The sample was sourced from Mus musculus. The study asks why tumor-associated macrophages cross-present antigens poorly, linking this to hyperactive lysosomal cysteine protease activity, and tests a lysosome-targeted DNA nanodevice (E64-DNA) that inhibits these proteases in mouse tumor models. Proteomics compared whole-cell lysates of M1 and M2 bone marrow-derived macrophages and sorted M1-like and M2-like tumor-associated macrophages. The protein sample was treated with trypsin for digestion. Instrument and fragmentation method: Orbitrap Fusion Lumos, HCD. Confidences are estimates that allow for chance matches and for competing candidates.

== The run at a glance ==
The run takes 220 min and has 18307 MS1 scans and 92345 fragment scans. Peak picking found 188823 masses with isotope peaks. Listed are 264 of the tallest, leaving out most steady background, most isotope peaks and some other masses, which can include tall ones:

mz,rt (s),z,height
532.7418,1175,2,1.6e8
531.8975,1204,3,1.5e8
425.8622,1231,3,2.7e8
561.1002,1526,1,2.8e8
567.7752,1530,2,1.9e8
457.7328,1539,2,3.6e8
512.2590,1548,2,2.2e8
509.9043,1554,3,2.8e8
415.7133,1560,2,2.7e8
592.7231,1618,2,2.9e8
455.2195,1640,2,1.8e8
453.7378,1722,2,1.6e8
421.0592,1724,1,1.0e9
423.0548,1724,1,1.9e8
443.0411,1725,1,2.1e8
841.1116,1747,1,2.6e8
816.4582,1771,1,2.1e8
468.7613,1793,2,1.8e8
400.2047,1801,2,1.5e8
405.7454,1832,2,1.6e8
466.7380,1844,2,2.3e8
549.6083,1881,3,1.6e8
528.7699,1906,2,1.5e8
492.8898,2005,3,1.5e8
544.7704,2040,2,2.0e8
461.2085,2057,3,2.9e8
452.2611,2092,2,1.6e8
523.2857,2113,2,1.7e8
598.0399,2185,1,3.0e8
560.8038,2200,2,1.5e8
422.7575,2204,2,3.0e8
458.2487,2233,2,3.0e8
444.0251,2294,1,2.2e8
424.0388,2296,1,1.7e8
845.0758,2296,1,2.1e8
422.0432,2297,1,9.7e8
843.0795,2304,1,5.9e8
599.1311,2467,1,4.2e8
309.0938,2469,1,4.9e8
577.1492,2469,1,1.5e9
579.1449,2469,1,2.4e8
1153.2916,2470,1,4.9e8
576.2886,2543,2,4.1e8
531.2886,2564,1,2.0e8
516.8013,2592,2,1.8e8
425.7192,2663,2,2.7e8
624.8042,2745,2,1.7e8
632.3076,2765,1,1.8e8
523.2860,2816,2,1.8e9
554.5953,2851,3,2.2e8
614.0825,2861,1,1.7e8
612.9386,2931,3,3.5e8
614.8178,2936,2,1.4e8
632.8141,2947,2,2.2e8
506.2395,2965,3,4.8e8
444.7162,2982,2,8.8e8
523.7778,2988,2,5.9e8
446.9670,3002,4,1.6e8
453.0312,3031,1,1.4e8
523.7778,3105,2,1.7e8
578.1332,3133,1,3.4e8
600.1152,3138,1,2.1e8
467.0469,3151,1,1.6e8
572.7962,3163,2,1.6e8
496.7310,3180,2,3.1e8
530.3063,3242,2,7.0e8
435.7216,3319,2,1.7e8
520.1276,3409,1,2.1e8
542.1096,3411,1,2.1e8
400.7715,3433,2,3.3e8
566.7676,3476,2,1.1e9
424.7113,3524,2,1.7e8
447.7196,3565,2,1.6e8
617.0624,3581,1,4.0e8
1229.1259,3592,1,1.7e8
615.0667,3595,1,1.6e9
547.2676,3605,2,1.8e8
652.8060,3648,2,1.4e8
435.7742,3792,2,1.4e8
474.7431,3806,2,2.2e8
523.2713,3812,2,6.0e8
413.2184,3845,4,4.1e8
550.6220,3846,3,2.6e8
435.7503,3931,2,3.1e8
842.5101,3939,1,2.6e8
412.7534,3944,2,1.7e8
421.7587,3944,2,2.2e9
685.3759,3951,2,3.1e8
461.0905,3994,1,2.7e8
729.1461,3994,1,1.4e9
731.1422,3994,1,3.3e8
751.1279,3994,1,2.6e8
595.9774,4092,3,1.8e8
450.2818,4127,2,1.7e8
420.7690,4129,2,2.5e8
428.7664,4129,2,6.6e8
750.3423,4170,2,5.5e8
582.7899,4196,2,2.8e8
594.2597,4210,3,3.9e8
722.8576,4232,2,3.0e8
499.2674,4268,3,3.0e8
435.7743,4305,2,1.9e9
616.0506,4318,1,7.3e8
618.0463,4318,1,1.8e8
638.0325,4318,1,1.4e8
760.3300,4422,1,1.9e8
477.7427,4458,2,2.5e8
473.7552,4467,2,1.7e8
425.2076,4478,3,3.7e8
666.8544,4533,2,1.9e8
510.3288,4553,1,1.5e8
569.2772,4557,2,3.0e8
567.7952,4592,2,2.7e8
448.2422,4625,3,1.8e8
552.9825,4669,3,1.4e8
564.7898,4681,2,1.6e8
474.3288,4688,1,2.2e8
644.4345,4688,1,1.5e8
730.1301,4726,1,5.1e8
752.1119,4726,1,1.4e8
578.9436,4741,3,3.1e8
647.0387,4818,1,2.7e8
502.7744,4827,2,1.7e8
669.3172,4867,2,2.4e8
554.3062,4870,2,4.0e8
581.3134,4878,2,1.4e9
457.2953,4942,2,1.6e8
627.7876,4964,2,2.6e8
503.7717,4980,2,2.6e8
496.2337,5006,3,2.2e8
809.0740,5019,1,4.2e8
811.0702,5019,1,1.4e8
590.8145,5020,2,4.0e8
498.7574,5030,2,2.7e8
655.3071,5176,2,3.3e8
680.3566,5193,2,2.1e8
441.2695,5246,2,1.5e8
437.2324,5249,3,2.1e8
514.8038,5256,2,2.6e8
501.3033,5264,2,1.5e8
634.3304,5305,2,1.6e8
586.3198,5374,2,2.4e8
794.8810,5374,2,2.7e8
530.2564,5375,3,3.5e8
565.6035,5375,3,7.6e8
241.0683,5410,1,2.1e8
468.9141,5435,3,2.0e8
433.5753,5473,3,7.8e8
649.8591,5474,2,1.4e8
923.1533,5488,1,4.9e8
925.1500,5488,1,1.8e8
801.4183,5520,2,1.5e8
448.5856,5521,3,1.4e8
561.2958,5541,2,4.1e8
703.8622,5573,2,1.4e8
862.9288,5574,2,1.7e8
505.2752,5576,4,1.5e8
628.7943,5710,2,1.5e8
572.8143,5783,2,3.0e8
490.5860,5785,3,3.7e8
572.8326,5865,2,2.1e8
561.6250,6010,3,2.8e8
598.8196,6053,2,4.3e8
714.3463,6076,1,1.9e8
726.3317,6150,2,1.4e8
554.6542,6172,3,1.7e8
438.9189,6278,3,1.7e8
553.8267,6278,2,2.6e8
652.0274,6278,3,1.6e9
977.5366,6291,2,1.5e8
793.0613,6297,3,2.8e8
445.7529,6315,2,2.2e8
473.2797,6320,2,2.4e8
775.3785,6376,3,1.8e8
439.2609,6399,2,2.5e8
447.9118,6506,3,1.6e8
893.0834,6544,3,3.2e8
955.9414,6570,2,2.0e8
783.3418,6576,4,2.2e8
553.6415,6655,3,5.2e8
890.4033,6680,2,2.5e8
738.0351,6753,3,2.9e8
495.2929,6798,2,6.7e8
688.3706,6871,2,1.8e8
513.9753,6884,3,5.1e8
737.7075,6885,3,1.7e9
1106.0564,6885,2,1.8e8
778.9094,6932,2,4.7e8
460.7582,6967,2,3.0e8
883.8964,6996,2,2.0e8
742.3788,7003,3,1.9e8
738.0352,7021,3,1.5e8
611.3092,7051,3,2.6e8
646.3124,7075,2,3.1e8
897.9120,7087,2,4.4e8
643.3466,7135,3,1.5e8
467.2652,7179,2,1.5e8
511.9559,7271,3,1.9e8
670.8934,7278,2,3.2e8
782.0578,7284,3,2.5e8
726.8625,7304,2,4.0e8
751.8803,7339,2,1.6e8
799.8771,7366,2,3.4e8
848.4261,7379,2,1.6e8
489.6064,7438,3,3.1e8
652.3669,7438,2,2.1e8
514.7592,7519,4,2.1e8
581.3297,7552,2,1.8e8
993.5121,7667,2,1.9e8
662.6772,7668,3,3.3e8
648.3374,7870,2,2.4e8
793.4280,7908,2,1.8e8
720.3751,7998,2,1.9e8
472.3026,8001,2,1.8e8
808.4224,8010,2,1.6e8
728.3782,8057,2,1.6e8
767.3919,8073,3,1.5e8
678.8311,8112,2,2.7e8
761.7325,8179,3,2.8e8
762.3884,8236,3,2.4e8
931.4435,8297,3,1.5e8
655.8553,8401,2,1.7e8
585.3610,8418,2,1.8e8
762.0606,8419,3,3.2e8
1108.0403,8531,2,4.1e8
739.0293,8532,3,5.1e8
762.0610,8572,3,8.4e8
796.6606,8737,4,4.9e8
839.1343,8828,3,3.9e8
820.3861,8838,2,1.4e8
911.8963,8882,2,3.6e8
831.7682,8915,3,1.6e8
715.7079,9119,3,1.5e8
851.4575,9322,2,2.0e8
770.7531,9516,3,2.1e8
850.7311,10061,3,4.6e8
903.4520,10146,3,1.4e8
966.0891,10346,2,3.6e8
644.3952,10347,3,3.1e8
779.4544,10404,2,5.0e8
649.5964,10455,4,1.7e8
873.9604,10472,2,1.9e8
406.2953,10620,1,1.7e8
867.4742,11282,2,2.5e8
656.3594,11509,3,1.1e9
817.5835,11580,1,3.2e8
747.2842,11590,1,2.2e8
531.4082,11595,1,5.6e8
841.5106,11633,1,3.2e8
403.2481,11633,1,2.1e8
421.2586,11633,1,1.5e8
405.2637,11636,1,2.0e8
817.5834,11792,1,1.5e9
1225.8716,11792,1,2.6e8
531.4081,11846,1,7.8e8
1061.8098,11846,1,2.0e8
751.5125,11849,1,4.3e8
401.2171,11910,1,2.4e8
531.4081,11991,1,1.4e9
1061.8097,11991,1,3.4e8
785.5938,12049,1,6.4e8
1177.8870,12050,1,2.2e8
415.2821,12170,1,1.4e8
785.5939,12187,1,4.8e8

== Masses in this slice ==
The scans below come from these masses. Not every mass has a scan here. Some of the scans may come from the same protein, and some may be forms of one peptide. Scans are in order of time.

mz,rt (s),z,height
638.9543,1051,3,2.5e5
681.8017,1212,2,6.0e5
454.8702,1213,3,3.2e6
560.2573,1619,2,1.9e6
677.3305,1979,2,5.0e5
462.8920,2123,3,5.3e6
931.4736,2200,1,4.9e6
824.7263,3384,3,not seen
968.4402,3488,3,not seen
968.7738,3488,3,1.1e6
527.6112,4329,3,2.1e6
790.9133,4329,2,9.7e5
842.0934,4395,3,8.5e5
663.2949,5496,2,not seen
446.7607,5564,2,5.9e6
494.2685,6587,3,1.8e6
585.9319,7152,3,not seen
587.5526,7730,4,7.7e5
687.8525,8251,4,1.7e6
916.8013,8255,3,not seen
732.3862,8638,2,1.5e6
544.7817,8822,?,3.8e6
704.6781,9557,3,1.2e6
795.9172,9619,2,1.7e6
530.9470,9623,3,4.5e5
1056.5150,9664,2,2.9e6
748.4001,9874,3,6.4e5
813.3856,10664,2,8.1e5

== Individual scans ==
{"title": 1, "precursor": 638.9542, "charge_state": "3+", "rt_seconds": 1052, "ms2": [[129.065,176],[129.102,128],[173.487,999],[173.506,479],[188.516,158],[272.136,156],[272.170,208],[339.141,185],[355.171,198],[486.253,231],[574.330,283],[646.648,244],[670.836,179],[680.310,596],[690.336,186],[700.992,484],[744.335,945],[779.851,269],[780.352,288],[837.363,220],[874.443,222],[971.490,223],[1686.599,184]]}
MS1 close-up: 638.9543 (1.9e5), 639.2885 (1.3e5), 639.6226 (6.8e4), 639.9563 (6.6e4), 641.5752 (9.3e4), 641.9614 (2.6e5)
Matched peaks:
| m/z | ion |
|---|---|
| 272.17 | y2 |
| 574.33 | y5 |
| 874.44 | y9 |
| 971.49 | y10 |
| 486.25 | y10++ |
| 680.31 | y15++ |
| 744.34 | y17++ |
| 779.85 | y18++ |
| 129.07 | b2 |
| 339.14 | b6-H2O |
| 780.35 | y18++ isotope |
Suggested sequence: AGGGGGAGAGGGC[Carbamidomethyl]GPGGADSSKPR, 90%
From: Ras-related GTP-binding protein C (Rragc, Q99K70)

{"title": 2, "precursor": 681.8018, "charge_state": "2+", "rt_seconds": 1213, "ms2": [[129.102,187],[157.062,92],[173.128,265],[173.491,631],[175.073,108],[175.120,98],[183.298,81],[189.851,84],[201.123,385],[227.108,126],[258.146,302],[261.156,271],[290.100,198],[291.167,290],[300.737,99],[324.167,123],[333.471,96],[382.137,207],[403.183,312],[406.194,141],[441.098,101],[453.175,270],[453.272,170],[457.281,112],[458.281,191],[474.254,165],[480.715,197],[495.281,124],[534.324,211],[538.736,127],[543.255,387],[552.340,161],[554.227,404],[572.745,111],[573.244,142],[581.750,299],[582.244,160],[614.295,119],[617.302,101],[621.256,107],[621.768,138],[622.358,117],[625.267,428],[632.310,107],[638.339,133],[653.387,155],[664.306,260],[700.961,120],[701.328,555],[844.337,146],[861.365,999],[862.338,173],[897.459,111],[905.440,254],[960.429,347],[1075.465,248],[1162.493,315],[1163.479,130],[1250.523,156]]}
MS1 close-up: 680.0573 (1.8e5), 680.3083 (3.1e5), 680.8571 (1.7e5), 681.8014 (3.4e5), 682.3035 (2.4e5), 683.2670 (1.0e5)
Matched peaks:
| m/z | ion |
|---|---|
| 291.17 | y3 |
| 406.19 | y4 |
| 543.26 | y5 |
| 614.30 | y6 |
| 701.33 | y7 |
| 861.37 | y8 |
| 960.43 | y9 |
| 480.72 | y9++ |
| 1075.47 | y10 |
| 1162.49 | y11 |
| 581.75 | y11++ |
| 625.27 | y12++ |
| 201.12 | b2 |
| 403.18 | b4 |
| 129.10 | y1-H2O |
| 844.34 | y8-NH3 |
| 572.75 | y11-H2O++ |
| 573.24 | y11-NH3++ |
| 173.13 | a2 |
| 157.06 | int SS-H2O |
| 175.07 | int SS |
| 290.10 | int SSD |
Suggested sequence: LSSDVC[Carbamidomethyl]SAHDGSK, 99%
From: Cation-independent mannose-6-phosphate receptor (Igf2r, Q07113)

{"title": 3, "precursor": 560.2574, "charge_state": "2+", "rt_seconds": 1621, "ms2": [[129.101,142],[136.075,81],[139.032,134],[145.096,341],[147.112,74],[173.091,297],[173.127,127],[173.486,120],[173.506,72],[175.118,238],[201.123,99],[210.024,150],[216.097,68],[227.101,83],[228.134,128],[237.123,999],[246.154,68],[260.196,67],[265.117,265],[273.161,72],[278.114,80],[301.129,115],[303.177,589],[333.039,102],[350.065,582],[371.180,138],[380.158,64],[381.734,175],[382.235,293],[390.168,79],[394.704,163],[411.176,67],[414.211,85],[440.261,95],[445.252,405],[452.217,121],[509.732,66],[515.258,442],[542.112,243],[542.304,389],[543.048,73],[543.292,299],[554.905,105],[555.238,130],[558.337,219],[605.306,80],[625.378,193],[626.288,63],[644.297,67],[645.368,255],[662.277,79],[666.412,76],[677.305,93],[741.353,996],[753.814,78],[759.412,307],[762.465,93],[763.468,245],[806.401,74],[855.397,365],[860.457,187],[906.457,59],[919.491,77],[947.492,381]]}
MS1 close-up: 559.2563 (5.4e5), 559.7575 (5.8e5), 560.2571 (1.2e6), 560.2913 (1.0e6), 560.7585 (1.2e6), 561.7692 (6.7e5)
Matched peaks:
| m/z | ion |
|---|---|
| 175.12 | y1 |
| 303.18 | y2 |
| 515.26 | y4 |
| 644.30 | y5 |
| 741.35 | y6 |
| 371.18 | y6++ |
| 855.40 | y7 |
| 509.73 | y8++ |
| 265.12 | b2 |
| 626.29 | y5-H2O |
| 237.12 | a2 |
| 136.08 | imm. Y |
Suggested sequence: TYNPEPDQR, 99%
From: Tripeptidyl-peptidase 1 (Tpp1, O89023)

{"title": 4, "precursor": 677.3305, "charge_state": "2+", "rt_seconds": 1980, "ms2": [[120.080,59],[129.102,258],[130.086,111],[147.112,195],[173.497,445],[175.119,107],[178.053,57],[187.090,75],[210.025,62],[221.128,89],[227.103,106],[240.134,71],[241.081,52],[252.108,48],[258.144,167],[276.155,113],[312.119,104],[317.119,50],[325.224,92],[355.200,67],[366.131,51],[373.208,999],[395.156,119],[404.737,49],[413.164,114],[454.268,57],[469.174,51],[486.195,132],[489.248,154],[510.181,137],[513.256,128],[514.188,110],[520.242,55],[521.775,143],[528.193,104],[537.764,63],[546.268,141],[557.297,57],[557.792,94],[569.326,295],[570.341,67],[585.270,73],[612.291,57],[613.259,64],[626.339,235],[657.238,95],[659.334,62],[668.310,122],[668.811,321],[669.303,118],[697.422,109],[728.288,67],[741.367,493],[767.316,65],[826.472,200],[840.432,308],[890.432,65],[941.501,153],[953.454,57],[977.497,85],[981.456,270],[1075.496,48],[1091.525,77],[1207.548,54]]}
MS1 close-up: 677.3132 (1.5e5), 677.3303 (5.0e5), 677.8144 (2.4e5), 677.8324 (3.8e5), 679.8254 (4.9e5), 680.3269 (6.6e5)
Matched peaks:
| m/z | ion |
|---|---|
| 147.11 | y1 |
| 276.16 | y2 |
| 373.21 | y3 |
| 569.33 | y5 |
| 697.42 | y6 |
| 826.47 | y7 |
| 941.50 | y8 |
| 521.78 | y9++ |
| 557.30 | y10++ |
| 241.08 | b2 |
| 312.12 | b3 |
| 413.16 | b4 |
| 528.19 | b5 |
| 657.24 | b6 |
| 981.46 | b9 |
| 1207.55 | b11 |
| 129.10 | y1-H2O |
| 130.09 | y1-NH3 |
| 258.14 | y2-H2O |
| 355.20 | y3-H2O |
| 454.27 | y4-H2O |
| 404.74 | y7-H2O++ |
| 513.26 | y9-NH3++ |
| 395.16 | b4-H2O |
| 510.18 | b5-H2O |
| 767.32 | b7-H2O |
| 953.45 | a9 |
| 668.81 | parent-NH3++ |
| 227.10 | int PE |
| 325.22 | int KPV |
Suggested sequence: [Gln->pyro-Glu]-QEATDEKPVPEK, 99%
From: Proliferation marker protein Ki-67 (Mki67, E9PVX6)
Further peaks fit a co-eluting peptide: MMNHVDLSHNR, 2+, precursor 677.31. Ions: y1 175.12, b4 514.19, b5 613.26, y5 626.34, b6 728.29, y6 741.37, y7 840.43, y8 977.50

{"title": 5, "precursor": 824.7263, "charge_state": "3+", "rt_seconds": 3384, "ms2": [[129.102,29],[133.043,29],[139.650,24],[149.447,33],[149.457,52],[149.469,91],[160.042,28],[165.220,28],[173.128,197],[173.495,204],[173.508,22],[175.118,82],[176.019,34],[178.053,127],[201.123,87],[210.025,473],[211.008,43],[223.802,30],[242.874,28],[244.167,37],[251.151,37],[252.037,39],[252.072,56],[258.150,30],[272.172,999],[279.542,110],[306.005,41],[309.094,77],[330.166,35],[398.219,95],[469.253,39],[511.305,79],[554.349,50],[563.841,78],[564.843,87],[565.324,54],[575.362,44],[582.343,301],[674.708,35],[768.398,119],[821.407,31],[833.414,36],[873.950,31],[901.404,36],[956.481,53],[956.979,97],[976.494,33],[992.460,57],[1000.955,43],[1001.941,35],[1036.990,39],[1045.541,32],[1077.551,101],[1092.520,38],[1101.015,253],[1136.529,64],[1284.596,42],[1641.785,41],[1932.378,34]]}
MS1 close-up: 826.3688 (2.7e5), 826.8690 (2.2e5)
Matched peaks:
| m/z | ion |
|---|---|
| 175.12 | y1 |
| 272.17 | y2 |
| 258.15 | y4++ |
| 956.48 | y16++ |
| 1136.53 | y19++ |
| 201.12 | b2 |
| 330.17 | b3 |
| 1101.02 | b19++ |
| 173.13 | a2 |
| 133.04 | imm. C(cam) |
| 956.98 | y16++ isotope |
Suggested sequence: TVEAC[Carbamidomethyl]PVIREEGDNC[Carbamidomethyl]QVKDPR, 90%
From: Cation-independent mannose-6-phosphate receptor (Igf2r, Q07113)

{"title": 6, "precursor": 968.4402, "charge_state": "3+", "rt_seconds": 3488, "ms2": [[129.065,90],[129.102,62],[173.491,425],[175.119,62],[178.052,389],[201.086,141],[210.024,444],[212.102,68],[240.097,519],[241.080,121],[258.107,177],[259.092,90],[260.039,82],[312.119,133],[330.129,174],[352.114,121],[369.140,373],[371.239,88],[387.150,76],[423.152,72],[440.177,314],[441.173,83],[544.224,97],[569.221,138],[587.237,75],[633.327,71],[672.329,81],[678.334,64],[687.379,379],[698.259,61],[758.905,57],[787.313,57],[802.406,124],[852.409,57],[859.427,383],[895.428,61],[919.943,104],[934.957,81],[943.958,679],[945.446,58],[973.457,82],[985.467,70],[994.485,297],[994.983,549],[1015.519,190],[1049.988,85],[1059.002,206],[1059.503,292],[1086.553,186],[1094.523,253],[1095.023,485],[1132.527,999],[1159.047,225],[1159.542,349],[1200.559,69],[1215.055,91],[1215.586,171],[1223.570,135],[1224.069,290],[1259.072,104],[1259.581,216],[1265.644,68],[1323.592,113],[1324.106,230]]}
Matched peaks:
| m/z | ion |
|---|---|
| 175.12 | y1 |
| 371.24 | y3 |
| 687.38 | y7 |
| 802.41 | y8 |
| 859.43 | y9 |
| 1015.52 | y11 |
| 1086.55 | y12 |
| 1215.59 | y13 |
| 895.43 | y18++ |
| 943.96 | y19++ |
| 994.49 | y20++ |
| 1059.00 | y21++ |
| 1094.52 | y22++ |
| 1159.05 | y23++ |
| 1223.57 | y24++ |
| 1259.07 | y25++ |
| 1323.59 | y26++ |
| 258.11 | b2 |
| 387.15 | b3 |
| 587.24 | b5 |
| 787.31 | b7 |
| 934.96 | y19-H2O++ |
| 985.47 | y20-H2O++ |
| 1049.99 | y21-H2O++ |
| 1215.06 | y24-NH3++ |
| 240.10 | b2-H2O |
| 241.08 | b2-NH3 |
| 369.14 | b3-H2O |
| 440.18 | b4-H2O |
| 569.22 | b5-H2O |
| 698.26 | b6-H2O |
| 129.07 | int AG |
| 201.09 | int EA |
| 259.09 | int EE |
| 312.12 | int EAE-H2O |
| 330.13 | int EAE |
| 544.22 | int PSTEE |
| 994.98 | y20++ isotope |
| 1059.50 | y21++ isotope |
| 1095.02 | y22++ isotope |
| 1159.54 | y23++ isotope |
| 1224.07 | y24++ isotope |
| 1259.58 | y25++ isotope |
Suggested sequence: EQEAEEAETPSTEEKEAGVGN[Deamidated]GTSAPVR, 99%
From: m7GpppX diphosphatase (Dcps, Q9DAR7)

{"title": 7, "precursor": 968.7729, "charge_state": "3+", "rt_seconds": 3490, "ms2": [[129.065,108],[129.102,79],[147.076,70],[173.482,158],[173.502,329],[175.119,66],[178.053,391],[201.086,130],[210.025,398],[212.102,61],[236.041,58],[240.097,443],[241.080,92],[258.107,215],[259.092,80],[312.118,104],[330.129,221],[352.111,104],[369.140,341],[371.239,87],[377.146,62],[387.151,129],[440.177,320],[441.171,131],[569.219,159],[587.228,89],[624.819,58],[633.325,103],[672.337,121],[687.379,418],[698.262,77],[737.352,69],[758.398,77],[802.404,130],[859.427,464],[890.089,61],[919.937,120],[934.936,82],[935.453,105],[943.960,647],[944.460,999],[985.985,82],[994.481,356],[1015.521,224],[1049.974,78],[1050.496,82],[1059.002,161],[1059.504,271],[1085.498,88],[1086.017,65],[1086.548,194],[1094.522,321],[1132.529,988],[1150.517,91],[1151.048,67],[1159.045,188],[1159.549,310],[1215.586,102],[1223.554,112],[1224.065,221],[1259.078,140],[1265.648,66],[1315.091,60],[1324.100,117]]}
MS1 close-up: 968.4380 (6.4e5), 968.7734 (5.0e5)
Matched peaks:
| m/z | ion |
|---|---|
| 175.12 | y1 |
| 371.24 | y3 |
| 687.38 | y7 |
| 802.40 | y8 |
| 859.43 | y9 |
| 1015.52 | y11 |
| 1086.55 | y12 |
| 1215.59 | y13 |
| 672.34 | y14++ |
| 943.96 | y19++ |
| 994.48 | y20++ |
| 1059.00 | y21++ |
| 1094.52 | y22++ |
| 1159.05 | y23++ |
| 1223.55 | y24++ |
| 1259.08 | y25++ |
| 258.11 | b2 |
| 387.15 | b3 |
| 587.23 | b5 |
| 934.94 | y19-H2O++ |
| 935.45 | y19-NH3++ |
| 1050.50 | y21-NH3++ |
| 1085.50 | y22-H2O++ |
| 1086.02 | y22-NH3++ |
| 1150.52 | y23-NH3++ |
| 1315.09 | y26-NH3++ |
| 240.10 | b2-H2O |
| 241.08 | b2-NH3 |
| 369.14 | b3-H2O |
| 440.18 | b4-H2O |
| 569.22 | b5-H2O |
| 698.26 | b6-H2O |
| 129.07 | int AG |
| 201.09 | int EA |
| 259.09 | int EE |
| 312.12 | int EAE-H2O |
| 330.13 | int EAE |
| 944.46 | y19++ isotope |
| 1059.50 | y21++ isotope |
| 1159.55 | y23++ isotope |
| 1224.07 | y24++ isotope |
Suggested sequence: EQEAEEAETPSTEEKEAGVGN[Deamidated]GTSAPVR selected as M+1, 90%
From: m7GpppX diphosphatase (Dcps, Q9DAR7)

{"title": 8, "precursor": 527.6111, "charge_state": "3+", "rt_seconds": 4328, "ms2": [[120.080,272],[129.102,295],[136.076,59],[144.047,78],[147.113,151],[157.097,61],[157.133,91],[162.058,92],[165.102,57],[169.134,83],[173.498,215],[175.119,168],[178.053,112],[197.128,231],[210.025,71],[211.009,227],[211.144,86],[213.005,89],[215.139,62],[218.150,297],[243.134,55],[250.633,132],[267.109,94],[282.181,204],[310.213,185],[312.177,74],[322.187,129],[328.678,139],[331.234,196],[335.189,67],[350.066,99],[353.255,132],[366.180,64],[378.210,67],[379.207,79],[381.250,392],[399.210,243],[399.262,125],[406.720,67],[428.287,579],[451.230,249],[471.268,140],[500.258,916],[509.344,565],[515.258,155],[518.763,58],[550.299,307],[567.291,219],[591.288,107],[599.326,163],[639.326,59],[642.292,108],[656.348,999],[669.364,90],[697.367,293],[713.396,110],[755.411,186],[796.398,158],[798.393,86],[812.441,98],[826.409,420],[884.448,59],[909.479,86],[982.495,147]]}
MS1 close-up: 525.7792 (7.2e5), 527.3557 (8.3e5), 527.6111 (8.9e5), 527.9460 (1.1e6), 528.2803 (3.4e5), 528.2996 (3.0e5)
Matched peaks:
| m/z | ion |
|---|---|
| 175.12 | y1 |
| 312.18 | y2 |
| 399.21 | y3 |
| 500.26 | y4 |
| 250.63 | y4++ |
| 599.33 | y5 |
| 656.35 | y6 |
| 328.68 | y6++ |
| 755.41 | y7 |
| 378.21 | y7++ |
| 322.19 | b3 |
| 451.23 | b4 |
| 550.30 | b5 |
| 697.37 | b6 |
| 826.41 | b7 |
| 982.50 | b9 |
| 639.33 | y6-NH3 |
| 157.13 | a2 |
| 129.10 | int VG-CO |
| 157.10 | int VG |
| 267.11 | int HE |
| 120.08 | imm. F |
Suggested sequence: AIHEVFEVGVTSHR, 99%
From: Ras-related GTP-binding protein C (Rragc, Q99K70)

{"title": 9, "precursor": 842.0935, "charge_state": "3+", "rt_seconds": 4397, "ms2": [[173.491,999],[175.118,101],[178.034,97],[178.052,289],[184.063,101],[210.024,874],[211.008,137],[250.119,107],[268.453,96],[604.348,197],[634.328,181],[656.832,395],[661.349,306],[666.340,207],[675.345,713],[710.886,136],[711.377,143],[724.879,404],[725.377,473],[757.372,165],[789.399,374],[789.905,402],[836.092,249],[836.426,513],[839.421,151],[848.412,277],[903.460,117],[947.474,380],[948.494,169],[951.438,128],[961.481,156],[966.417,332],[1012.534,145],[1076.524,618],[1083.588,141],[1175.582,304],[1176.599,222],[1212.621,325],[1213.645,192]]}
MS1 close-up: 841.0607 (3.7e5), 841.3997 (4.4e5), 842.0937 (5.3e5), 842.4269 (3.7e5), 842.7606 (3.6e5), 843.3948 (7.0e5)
Matched peaks:
| m/z | ion |
|---|---|
| 175.12 | y1 |
| 604.35 | y5 |
| 848.41 | y7 |
| 947.47 | y8 |
| 1076.52 | y9 |
| 1175.58 | y10 |
| 656.83 | y11++ |
| 1012.53 | b8 |
| 1083.59 | b9 |
| 1212.62 | b10 |
| 675.35 | b11++ |
| 724.88 | b12++ |
| 789.40 | b13++ |
| 903.46 | b15++ |
| 666.34 | b11-H2O++ |
| 836.09 | parent-H2O+++ |
| 836.43 | parent-NH3+++ |
| 725.38 | b12++ isotope |
| 789.91 | b13++ isotope |
Suggested sequence: EKLRQDLEAEHVEVEDTTLNR, 99%
From: BolA-like protein 2 (Bola2, Q8BGS2)

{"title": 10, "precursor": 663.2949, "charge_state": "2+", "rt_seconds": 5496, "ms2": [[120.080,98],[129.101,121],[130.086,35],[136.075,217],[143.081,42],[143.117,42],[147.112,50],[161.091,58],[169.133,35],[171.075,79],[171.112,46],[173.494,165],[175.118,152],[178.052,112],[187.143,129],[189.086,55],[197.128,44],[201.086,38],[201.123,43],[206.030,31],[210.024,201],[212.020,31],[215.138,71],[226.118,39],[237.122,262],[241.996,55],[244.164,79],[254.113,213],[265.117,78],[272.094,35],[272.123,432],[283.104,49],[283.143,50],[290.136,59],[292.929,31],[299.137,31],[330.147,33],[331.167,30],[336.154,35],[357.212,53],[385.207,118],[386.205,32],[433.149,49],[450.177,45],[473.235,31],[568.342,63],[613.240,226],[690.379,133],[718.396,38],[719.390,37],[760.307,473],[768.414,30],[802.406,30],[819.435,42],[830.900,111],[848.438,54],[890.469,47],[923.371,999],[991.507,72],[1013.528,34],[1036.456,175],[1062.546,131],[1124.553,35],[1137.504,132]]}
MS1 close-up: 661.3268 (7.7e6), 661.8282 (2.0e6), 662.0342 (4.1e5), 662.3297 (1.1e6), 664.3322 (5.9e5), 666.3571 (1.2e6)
Matched peaks:
| m/z | ion |
|---|---|
| 175.12 | y1 |
| 450.18 | y3 |
| 613.24 | y4 |
| 760.31 | y5 |
| 923.37 | y6 |
| 1137.50 | y8 |
| 189.09 | b2 |
| 290.14 | b3 |
| 433.15 | y3-NH3 |
| 171.08 | b2-H2O |
| 272.12 | b3-H2O |
| 385.21 | b4-H2O |
| 161.09 | a2 |
| 187.14 | int TI-CO |
| 197.13 | int TI-H2O |
| 215.14 | int TI |
| 120.08 | imm. F |
| 136.08 | imm. Y |
Suggested sequence: STTIYFYC[Carbamidomethyl]DR, 99%
From: Cation-independent mannose-6-phosphate receptor (Igf2r, Q07113)

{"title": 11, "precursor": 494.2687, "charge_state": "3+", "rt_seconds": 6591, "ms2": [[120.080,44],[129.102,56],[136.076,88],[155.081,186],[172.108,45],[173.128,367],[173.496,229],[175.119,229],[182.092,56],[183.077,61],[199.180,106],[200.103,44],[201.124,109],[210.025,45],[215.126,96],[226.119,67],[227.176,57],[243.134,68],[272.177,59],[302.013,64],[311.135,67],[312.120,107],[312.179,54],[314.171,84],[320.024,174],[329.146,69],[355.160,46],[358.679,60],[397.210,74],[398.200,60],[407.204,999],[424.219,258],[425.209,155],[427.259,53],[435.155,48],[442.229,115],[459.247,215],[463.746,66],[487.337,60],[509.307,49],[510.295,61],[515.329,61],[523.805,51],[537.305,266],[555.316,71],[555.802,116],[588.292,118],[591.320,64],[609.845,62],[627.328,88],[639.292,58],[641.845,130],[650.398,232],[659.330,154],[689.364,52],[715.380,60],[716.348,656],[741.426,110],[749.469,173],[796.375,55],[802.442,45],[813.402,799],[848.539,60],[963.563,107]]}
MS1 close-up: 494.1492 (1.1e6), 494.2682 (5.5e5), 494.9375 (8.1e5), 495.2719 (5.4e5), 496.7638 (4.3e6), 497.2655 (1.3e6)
Matched peaks:
| m/z | ion |
|---|---|
| 175.12 | y1 |
| 312.18 | y2 |
| 459.25 | y3 |
| 588.29 | y4 |
| 659.33 | y5 |
| 716.35 | y6 |
| 358.68 | y6++ |
| 813.40 | y7 |
| 407.20 | y7++ |
| 463.75 | y8++ |
| 200.10 | b2 |
| 329.15 | b3 |
| 442.23 | b4 |
| 555.32 | b5 |
| 796.38 | y7-NH3 |
| 398.20 | y7-H2O++ |
| 182.09 | b2-H2O |
| 183.08 | b2-NH3 |
| 311.14 | b3-H2O |
| 312.12 | b3-NH3 |
| 424.22 | b4-H2O |
| 425.21 | b4-NH3 |
| 537.31 | b5-H2O |
| 172.11 | a2 |
| 155.08 | int PG |
| 199.18 | int LL-CO |
| 226.12 | int PGA |
| 227.18 | int LL |
| 243.13 | int EL |
| 314.17 | int AEL |
| 355.16 | int PGAE |
| 427.26 | int AELL |
| 639.29 | int PGAEFH |
| 120.08 | imm. F |
Suggested sequence: QAELLLPGAEFHR, 99%
From: Tripeptidyl-peptidase 1 (Tpp1, O89023)

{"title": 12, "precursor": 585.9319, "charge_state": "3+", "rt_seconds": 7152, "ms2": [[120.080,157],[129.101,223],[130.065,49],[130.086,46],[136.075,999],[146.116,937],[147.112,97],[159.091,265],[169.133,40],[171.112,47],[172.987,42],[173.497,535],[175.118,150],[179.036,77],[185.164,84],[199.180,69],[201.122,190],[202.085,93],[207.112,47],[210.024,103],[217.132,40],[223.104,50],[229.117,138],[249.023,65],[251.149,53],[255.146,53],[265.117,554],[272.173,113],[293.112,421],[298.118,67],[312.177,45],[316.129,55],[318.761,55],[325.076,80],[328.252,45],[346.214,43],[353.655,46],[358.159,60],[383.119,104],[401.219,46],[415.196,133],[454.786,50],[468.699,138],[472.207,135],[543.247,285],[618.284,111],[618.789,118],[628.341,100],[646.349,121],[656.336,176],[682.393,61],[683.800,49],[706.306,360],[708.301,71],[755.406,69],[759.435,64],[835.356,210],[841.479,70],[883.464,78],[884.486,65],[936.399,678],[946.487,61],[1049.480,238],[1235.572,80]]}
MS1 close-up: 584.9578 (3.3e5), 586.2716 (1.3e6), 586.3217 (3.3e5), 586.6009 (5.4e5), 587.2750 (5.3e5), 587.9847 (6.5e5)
Matched peaks:
| m/z | ion |
|---|---|
| 175.12 | y1 |
| 312.18 | y2 |
| 472.21 | y3 |
| 543.25 | y4 |
| 706.31 | y5 |
| 353.66 | y5++ |
| 835.36 | y6 |
| 936.40 | y7 |
| 468.70 | y7++ |
| 1049.48 | y8 |
| 1235.57 | y9 |
| 618.28 | y9++ |
| 293.11 | b2 |
| 265.12 | a2 |
| 201.12 | int EV-CO |
| 229.12 | int EV |
| 298.12 | int EW-H2O |
| 316.13 | int EW |
| 358.16 | int EVE |
| 401.22 | int WIT |
| 415.20 | int VEW |
| 136.08 | imm. Y |
| 159.09 | imm. W |
| 618.79 | y9++ isotope |
Suggested sequence: YEVEWITEYAC[Carbamidomethyl]HR, 99%
From: Cation-independent mannose-6-phosphate receptor (Igf2r, Q07113)

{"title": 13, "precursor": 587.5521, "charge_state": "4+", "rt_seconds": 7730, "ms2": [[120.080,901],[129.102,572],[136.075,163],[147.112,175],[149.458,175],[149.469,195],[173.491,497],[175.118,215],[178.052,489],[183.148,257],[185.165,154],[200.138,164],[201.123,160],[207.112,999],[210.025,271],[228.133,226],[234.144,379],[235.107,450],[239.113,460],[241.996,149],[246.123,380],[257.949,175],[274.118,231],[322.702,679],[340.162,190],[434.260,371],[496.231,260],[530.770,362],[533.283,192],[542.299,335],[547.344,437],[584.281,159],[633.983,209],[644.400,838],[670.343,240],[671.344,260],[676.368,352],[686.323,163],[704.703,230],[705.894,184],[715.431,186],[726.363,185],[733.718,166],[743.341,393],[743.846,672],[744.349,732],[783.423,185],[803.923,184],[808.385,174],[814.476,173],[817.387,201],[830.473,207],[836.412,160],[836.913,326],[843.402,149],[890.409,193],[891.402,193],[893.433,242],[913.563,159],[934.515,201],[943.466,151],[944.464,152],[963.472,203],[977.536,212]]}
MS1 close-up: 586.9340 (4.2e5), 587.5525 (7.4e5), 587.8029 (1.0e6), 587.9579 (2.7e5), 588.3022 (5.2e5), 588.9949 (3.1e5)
Matched peaks:
| m/z | ion |
|---|---|
| 147.11 | y1 |
| 234.14 | y2 |
| 434.26 | y4 |
| 547.34 | y5 |
| 644.40 | y6 |
| 322.70 | y6++ |
| 715.43 | y7 |
| 830.47 | y8 |
| 977.54 | y9 |
| 239.11 | b2 |
| 340.16 | b3 |
| 584.28 | b5 |
| 129.10 | y1-H2O |
| 843.40 | b15-H2O++ |
| 120.08 | imm. F |
Suggested sequence: THTMLGTEEEKLFDAPLSISK, 99%
From: WASH complex subunit 1 (Washc1, Q8VDD8)

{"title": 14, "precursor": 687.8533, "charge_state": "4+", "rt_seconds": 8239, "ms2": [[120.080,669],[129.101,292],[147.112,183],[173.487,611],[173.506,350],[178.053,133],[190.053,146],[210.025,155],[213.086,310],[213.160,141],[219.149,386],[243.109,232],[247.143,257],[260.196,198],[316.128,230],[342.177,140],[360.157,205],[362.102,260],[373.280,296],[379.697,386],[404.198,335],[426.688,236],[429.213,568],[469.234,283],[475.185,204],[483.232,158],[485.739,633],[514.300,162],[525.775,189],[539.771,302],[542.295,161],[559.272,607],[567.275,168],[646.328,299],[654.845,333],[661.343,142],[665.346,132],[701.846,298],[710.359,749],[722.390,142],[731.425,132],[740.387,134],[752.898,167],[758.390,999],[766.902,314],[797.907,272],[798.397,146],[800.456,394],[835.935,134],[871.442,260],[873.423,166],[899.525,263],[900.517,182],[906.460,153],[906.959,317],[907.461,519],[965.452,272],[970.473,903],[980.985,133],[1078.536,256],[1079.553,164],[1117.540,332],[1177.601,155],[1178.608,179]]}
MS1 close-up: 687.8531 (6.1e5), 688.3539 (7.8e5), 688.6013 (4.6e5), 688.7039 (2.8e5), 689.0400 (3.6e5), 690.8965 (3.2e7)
Matched peaks:
| m/z | ion |
|---|---|
| 147.11 | y1 |
| 404.20 | y3 |
| 661.34 | y5 |
| 758.39 | y6 |
| 379.70 | y6++ |
| 873.42 | y7 |
| 970.47 | y8 |
| 485.74 | y8++ |
| 1117.54 | y9 |
| 559.27 | y9++ |
| 665.35 | y11++ |
| 835.94 | y14++ |
| 426.69 | b7++ |
| 965.45 | b8 |
| 483.23 | b8++ |
| 1078.54 | b9 |
| 539.77 | b9++ |
| 1177.60 | b10 |
| 646.33 | b11++ |
| 710.36 | b12++ |
| 766.90 | b13++ |
| 129.10 | y1-H2O |
| 740.39 | y6-H2O |
| 701.85 | b12-NH3++ |
| 213.09 | int PD |
| 213.16 | int IV |
| 219.15 | int VF-CO |
| 243.11 | int NQ |
| 247.14 | int VF |
| 342.18 | int VNQ |
| 360.16 | int FPD |
| 120.08 | imm. F |
| 1178.61 | b10 isotope |
Suggested sequence: C[Carbamidomethyl]KIDTHN[Ammonia-loss]IIVNQLVFPDPEKPC[Carbamidomethyl]K, 70%
From: ATPase GET3 (Get3, O54984), if the peptide is right

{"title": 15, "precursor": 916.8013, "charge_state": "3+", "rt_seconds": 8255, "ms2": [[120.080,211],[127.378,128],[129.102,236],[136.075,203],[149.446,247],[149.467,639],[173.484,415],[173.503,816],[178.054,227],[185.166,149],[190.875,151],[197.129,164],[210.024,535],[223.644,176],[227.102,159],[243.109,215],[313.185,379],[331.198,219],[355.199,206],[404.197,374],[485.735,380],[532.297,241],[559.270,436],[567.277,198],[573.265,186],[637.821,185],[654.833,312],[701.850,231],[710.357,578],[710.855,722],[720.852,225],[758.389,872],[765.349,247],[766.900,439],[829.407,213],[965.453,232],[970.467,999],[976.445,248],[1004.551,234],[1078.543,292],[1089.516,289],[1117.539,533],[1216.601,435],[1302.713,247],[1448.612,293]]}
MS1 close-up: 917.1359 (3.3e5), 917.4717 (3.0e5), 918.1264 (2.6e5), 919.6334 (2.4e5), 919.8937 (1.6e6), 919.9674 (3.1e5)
Matched peaks:
| m/z | ion |
|---|---|
| 404.20 | y3 |
| 532.30 | y4 |
| 758.39 | y6 |
| 970.47 | y8 |
| 485.74 | y8++ |
| 1117.54 | y9 |
| 559.27 | y9++ |
| 1216.60 | y10 |
| 965.45 | b8 |
| 1078.54 | b9 |
| 710.36 | b12++ |
| 766.90 | b13++ |
| 129.10 | y1-H2O |
| 637.82 | b11-NH3++ |
| 701.85 | b12-NH3++ |
| 227.10 | int PE |
| 243.11 | int NQ |
| 355.20 | int PEK |
| 567.28 | int PDPEK |
| 120.08 | imm. F |
| 710.86 | b12++ isotope |
Suggested sequence: C[Carbamidomethyl]KIDTHN[Ammonia-loss]IIVNQLVFPDPEKPC[Carbamidomethyl]K, 25%; C[Carbamidomethyl]KIDTHNIIVNQ[Ammonia-loss]LVFPDPEKPC[Carbamidomethyl]K, 5%
These differ only in where the modification sits.
From: ATPase GET3 (Get3, O54984), if the peptide is right

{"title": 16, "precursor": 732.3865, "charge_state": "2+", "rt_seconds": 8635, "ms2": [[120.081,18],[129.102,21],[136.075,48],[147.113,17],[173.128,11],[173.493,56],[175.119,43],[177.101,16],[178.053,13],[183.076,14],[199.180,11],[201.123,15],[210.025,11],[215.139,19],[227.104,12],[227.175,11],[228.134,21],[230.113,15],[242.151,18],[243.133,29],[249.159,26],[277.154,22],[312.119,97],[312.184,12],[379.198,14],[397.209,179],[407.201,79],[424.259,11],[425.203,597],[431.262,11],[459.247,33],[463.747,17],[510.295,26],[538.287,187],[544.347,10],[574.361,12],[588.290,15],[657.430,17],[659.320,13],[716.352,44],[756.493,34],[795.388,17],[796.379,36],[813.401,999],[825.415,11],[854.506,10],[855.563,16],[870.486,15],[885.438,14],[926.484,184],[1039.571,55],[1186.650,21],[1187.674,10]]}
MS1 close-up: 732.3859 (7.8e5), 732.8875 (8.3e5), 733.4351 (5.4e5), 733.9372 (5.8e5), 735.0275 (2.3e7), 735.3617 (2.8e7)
Against scan 11, the neutral mass is about 17.03 Da lighter. The peaks in common include scan 11's y1, y3, y4, y5, y6, y7, y7++ and y8++. Moved by the same mass: that scan's b2 to 183.08, b3 to 312.12, b4 to 425.20, b5 to 538.29.
Matched peaks:
| m/z | ion |
|---|---|
| 175.12 | y1 |
| 459.25 | y3 |
| 588.29 | y4 |
| 659.32 | y5 |
| 716.35 | y6 |
| 813.40 | y7 |
| 407.20 | y7++ |
| 926.48 | y8 |
| 463.75 | y8++ |
| 1039.57 | y9 |
| 183.08 | b2 |
| 312.12 | b3 |
| 425.20 | b4 |
| 538.29 | b5 |
| 795.39 | y7-H2O |
| 796.38 | y7-NH3 |
| 397.21 | a4 |
| 510.30 | a5 |
| 199.18 | int LL-CO |
| 215.14 | int EL-CO |
| 227.18 | int LL |
| 243.13 | int EL |
| 120.08 | imm. F |
Suggested sequence: [Gln->pyro-Glu]-QAELLLPGAEFHR, 99%
From: Tripeptidyl-peptidase 1 (Tpp1, O89023)

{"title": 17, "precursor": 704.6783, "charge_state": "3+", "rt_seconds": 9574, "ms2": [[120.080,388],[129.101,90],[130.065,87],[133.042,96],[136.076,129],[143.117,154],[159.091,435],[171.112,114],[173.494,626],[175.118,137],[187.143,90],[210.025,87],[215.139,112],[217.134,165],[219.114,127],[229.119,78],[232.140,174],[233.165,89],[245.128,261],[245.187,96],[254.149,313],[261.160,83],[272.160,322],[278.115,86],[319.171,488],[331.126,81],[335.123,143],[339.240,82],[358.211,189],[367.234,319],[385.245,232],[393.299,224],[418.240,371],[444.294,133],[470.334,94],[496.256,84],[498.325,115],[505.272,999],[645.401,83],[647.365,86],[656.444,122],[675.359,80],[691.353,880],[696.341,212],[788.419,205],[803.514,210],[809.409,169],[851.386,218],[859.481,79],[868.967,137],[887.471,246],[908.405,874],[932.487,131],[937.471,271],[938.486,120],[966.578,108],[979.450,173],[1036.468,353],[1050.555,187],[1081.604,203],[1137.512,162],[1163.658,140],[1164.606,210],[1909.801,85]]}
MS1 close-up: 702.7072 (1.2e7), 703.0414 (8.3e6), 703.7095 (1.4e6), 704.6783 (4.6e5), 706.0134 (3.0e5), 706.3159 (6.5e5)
Matched peaks:
| m/z | ion |
|---|---|
| 175.12 | y1 |
| 232.14 | y2 |
| 319.17 | y3 |
| 418.24 | y4 |
| 505.27 | y5 |
| 691.35 | y6 |
| 851.39 | y7 |
| 908.41 | y8 |
| 979.45 | y9 |
| 1036.47 | y10 |
| 1137.51 | y11 |
| 171.11 | b2 |
| 272.16 | b3 |
| 385.25 | b4 |
| 498.33 | b5 |
| 645.40 | b6 |
| 254.15 | b3-H2O |
| 367.23 | b4-H2O |
| 143.12 | a2 |
| 470.33 | a5 |
| 187.14 | int LT-CO |
| 215.14 | int LT |
| 219.11 | int FA |
| 233.17 | int LF-CO |
| 261.16 | int LF |
| 331.13 | int ASGD |
| 120.08 | imm. F |
| 133.04 | imm. C(cam) |
| 159.09 | imm. W |
Suggested sequence: GLTLLFASGDTGAGC[Carbamidomethyl]WSVSGR, 99%
From: Tripeptidyl-peptidase 1 (Tpp1, O89023)

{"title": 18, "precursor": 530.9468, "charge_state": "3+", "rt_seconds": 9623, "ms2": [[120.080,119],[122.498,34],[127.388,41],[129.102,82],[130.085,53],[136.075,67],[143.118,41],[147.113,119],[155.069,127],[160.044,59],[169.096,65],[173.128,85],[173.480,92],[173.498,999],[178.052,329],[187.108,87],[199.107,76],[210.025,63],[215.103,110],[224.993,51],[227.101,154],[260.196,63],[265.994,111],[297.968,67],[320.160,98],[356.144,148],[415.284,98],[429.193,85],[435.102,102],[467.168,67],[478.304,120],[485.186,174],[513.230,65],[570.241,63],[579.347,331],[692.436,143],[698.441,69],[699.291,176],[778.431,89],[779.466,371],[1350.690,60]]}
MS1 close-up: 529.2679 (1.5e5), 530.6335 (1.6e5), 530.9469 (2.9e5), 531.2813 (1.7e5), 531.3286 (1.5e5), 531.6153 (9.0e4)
Matched peaks:
| m/z | ion |
|---|---|
| 147.11 | y1 |
| 260.20 | y2 |
| 478.30 | y4 |
| 579.35 | y5 |
| 692.44 | y6 |
| 779.47 | y7 |
| 215.10 | b2 |
| 570.24 | b5 |
| 699.29 | b6 |
| 129.10 | y1-H2O |
| 130.09 | y1-NH3 |
| 187.11 | a2 |
| 320.16 | int TFA |
| 356.14 | int PEE |
| 485.19 | int PEEE |
| 120.08 | imm. F |
Suggested sequence: VDPEEELSLTFALK, 99%
From: Tripeptidyl-peptidase 1 (Tpp1, O89023)

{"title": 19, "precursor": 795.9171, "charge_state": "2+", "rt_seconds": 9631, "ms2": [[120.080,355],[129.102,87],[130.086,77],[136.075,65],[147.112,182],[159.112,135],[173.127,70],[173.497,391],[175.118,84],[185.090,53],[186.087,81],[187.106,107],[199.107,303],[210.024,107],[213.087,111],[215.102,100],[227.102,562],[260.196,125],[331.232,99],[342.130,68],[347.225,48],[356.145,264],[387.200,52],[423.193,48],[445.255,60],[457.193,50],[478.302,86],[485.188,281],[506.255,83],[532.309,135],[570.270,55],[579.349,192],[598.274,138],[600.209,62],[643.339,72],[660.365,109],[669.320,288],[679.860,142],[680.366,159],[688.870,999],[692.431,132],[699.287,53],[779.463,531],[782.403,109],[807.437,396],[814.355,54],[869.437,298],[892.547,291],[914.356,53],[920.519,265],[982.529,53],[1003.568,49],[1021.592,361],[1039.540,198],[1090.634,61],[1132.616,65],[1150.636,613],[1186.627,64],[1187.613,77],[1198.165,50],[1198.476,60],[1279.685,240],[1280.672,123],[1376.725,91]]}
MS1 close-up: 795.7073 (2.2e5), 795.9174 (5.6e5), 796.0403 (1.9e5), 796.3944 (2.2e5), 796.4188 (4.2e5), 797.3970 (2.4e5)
Same neutral mass as scan 18, at another charge and at about the same time. Shared peaks include that scan's b2, b6, y1, y2, y4, y5, y6 and y7.
Matched peaks:
| m/z | ion |
|---|---|
| 147.11 | y1 |
| 260.20 | y2 |
| 331.23 | y3 |
| 478.30 | y4 |
| 579.35 | y5 |
| 692.43 | y6 |
| 779.46 | y7 |
| 892.55 | y8 |
| 1021.59 | y9 |
| 1150.64 | y10 |
| 1279.69 | y11 |
| 1376.73 | y12 |
| 688.87 | y12++ |
| 215.10 | b2 |
| 699.29 | b6 |
| 129.10 | y1-H2O |
| 130.09 | y1-NH3 |
| 1003.57 | y9-H2O |
| 1132.62 | y10-H2O |
| 679.86 | y12-H2O++ |
| 187.11 | a2 |
| 185.09 | int DP-CO |
| 199.11 | int PE-CO |
| 213.09 | int DP |
| 227.10 | int PE |
| 342.13 | int DPE |
| 356.15 | int PEE |
| 485.19 | int PEEE |
| 598.27 | int PEEEL |
| 120.08 | imm. F |
| 680.37 | y12-H2O++ isotope |
Suggested sequence: VDPEEELSLTFALK, 99%
From: Tripeptidyl-peptidase 1 (Tpp1, O89023)
Further peaks fit a co-eluting peptide: ANPDPNC[Carbamidomethyl]C[Carbamidomethyl]LGVFGLSLYTTER, 3+, precursor 795.37. Ions: y1 175.12, b2 186.09, y4 506.26, y5 669.32, y6 782.40, y7 869.44, y9 1039.54

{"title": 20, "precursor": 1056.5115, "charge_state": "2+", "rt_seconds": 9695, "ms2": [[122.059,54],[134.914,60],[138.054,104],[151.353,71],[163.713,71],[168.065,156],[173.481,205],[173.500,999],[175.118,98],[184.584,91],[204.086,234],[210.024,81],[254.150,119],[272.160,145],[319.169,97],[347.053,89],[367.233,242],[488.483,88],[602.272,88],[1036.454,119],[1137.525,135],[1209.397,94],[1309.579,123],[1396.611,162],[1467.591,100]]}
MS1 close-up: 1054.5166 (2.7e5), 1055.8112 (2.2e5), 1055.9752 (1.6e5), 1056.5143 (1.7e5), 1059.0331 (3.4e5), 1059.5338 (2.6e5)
The same neutral mass as scan 17, at another charge, but 2 min later. The peaks in common include that scan's b3, y1, y3, y10 and y11.
Matched peaks:
| m/z | ion |
|---|---|
| 175.12 | y1 |
| 319.17 | y3 |
| 1036.45 | y10 |
| 1137.53 | y11 |
| 1309.58 | y13 |
| 1396.61 | y14 |
| 272.16 | b3 |
| 254.15 | b3-H2O |
| 367.23 | b4-H2O |
Suggested sequence: GLTLLFASGDTGAGC[Carbamidomethyl]WSVSGR, 90%
From: Tripeptidyl-peptidase 1 (Tpp1, O89023)

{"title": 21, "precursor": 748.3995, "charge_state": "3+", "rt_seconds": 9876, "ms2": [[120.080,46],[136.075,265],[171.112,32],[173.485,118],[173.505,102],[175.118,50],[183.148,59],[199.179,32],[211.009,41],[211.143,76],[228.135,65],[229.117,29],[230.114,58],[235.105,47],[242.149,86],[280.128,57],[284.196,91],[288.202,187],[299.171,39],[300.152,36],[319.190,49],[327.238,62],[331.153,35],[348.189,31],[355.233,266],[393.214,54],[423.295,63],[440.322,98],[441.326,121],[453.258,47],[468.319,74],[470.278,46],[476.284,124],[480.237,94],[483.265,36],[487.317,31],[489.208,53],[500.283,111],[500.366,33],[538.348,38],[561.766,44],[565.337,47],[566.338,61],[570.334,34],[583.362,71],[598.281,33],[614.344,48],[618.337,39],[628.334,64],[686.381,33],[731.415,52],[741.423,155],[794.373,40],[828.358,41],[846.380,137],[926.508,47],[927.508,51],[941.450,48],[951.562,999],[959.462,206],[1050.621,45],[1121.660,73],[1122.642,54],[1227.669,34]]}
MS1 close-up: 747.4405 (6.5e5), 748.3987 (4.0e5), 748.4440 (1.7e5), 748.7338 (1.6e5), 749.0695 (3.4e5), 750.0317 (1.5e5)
Matched peaks:
| m/z | ion |
|---|---|
| 175.12 | y1 |
| 288.20 | y2 |
| 500.28 | y4 |
| 628.33 | y5 |
| 741.42 | y6 |
| 951.56 | y8 |
| 476.28 | y8++ |
| 1050.62 | y9 |
| 1121.66 | y10 |
| 230.11 | b2 |
| 846.38 | b8 |
| 959.46 | b9 |
| 828.36 | b8-H2O |
| 941.45 | b9-H2O |
| 171.11 | int AV |
| 183.15 | int PL-CO |
| 211.14 | int PL |
| 229.12 | int DL |
| 235.11 | int YA |
| 242.15 | int QL |
| 299.17 | int GQL |
| 348.19 | int LYA |
| 355.23 | int LIQ |
| 423.30 | int VPLI |
| 489.21 | int QC[Carbamidomethyl]SL |
| 136.08 | imm. Y |
Suggested sequence: TQC[Carbamidomethyl]SLAGQLYAVPLIQPDLR, 99%
From: WASH complex subunit 1 (Washc1, Q8VDD8)

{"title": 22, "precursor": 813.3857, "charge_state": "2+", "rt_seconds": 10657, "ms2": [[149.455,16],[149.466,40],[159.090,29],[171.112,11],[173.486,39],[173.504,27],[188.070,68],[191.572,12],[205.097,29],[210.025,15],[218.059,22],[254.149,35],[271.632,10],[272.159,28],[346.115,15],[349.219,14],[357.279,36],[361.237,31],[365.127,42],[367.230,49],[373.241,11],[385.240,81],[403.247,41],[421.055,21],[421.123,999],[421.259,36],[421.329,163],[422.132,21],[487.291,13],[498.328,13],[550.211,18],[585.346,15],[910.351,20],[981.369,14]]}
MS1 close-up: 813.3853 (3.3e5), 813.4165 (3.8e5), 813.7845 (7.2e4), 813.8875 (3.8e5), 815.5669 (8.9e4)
Against scan 17, this peptide measures about 486.26 Da lighter. Recurring here: that scan's b2, b3, b4 and b5. Moved by the same mass: scan 17's y6 to 205.10 (y1 here), y7 to 365.13 (y2 here), y10 to 550.21 (y5 here).
Matched peaks:
| m/z | ion |
|---|---|
| 205.10 | y1 |
| 365.13 | y2 |
| 550.21 | y5 |
| 981.37 | y10 |
| 171.11 | b2 |
| 272.16 | b3 |
| 385.24 | b4 |
| 498.33 | b5 |
| 254.15 | b3-H2O |
| 367.23 | b4-H2O |
| 159.09 | imm. W |
Suggested sequence: GLTLLFASGDTGAGC[Carbamidomethyl]W, 99%
From: Tripeptidyl-peptidase 1 (Tpp1, O89023)

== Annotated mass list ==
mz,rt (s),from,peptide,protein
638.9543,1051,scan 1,AGGGGGAGAGGGC[Carbamidomethyl]GPGGADSSKPR,Rragc
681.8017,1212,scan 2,LSSDVC[Carbamidomethyl]SAHDGSK,Igf2r
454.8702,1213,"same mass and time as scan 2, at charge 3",LSSDVC[Carbamidomethyl]SAHDGSK,Igf2r
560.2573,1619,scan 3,TYNPEPDQR,Tpp1
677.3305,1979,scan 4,[Gln->pyro-Glu]-QEATDEKPVPEK,Mki67
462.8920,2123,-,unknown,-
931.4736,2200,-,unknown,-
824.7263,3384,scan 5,TVEAC[Carbamidomethyl]PVIREEGDNC[Carbamidomethyl]QVKDPR,Igf2r
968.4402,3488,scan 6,EQEAEEAETPSTEEKEAGVGN[Deamidated]GTSAPVR,Dcps
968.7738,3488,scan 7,EQEAEEAETPSTEEKEAGVGN[Deamidated]GTSAPVR selected as M+1,Dcps
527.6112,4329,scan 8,AIHEVFEVGVTSHR,Rragc
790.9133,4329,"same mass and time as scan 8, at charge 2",AIHEVFEVGVTSHR,Rragc
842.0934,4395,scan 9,EKLRQDLEAEHVEVEDTTLNR,Bola2
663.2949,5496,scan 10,STTIYFYC[Carbamidomethyl]DR,Igf2r
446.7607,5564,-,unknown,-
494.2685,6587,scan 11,QAELLLPGAEFHR,Tpp1
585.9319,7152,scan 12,YEVEWITEYAC[Carbamidomethyl]HR,Igf2r
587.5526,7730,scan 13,THTMLGTEEEKLFDAPLSISK,Washc1
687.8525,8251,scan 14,C[Carbamidomethyl]KIDTHN[Ammonia-loss]IIVNQLVFPDPEKPC[Carbamidomethyl]K (uncertain),"Get3, if the peptide is right"
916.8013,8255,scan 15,C[Carbamidomethyl]KIDTHN[Ammonia-loss]IIVNQLVFPDPEKPC[Carbamidomethyl]K (only a guess),"Get3, if the peptide is right"
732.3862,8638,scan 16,[Gln->pyro-Glu]-QAELLLPGAEFHR,Tpp1
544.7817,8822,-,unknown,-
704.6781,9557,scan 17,GLTLLFASGDTGAGC[Carbamidomethyl]WSVSGR,Tpp1
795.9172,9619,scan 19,VDPEEELSLTFALK,Tpp1
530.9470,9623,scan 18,VDPEEELSLTFALK,Tpp1
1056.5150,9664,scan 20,GLTLLFASGDTGAGC[Carbamidomethyl]WSVSGR,Tpp1
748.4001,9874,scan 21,TQC[Carbamidomethyl]SLAGQLYAVPLIQPDLR,Washc1
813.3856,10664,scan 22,GLTLLFASGDTGAGC[Carbamidomethyl]W,Tpp1

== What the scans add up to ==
- Scans 1 and 8: 2 peptides of Ras-related GTP-binding protein C (Rragc, Q99K70). These scans cover residues 39-62 and 361-374 of its 398 residues.
- Scans 2, 5, 10 and 12: 4 peptides of Cation-independent mannose-6-phosphate receptor (Igf2r, Q07113). These scans cover residues 303-315, 1206-1226, 1258-1270 and 1319-1328 of its 2483 residues.
- Scans 3, 11, 16, 17, 18, 19, 20 and 22: 5 peptides of Tripeptidyl-peptidase 1 (Tpp1, O89023). These scans cover residues 20-28, 41-54, 128-140 and 350-370 of its 562 residues.
- Scans 13 and 21: 2 peptides of WASH complex subunit 1 (Washc1, Q8VDD8). These scans cover residues 6-25 and 199-219 of its 475 residues.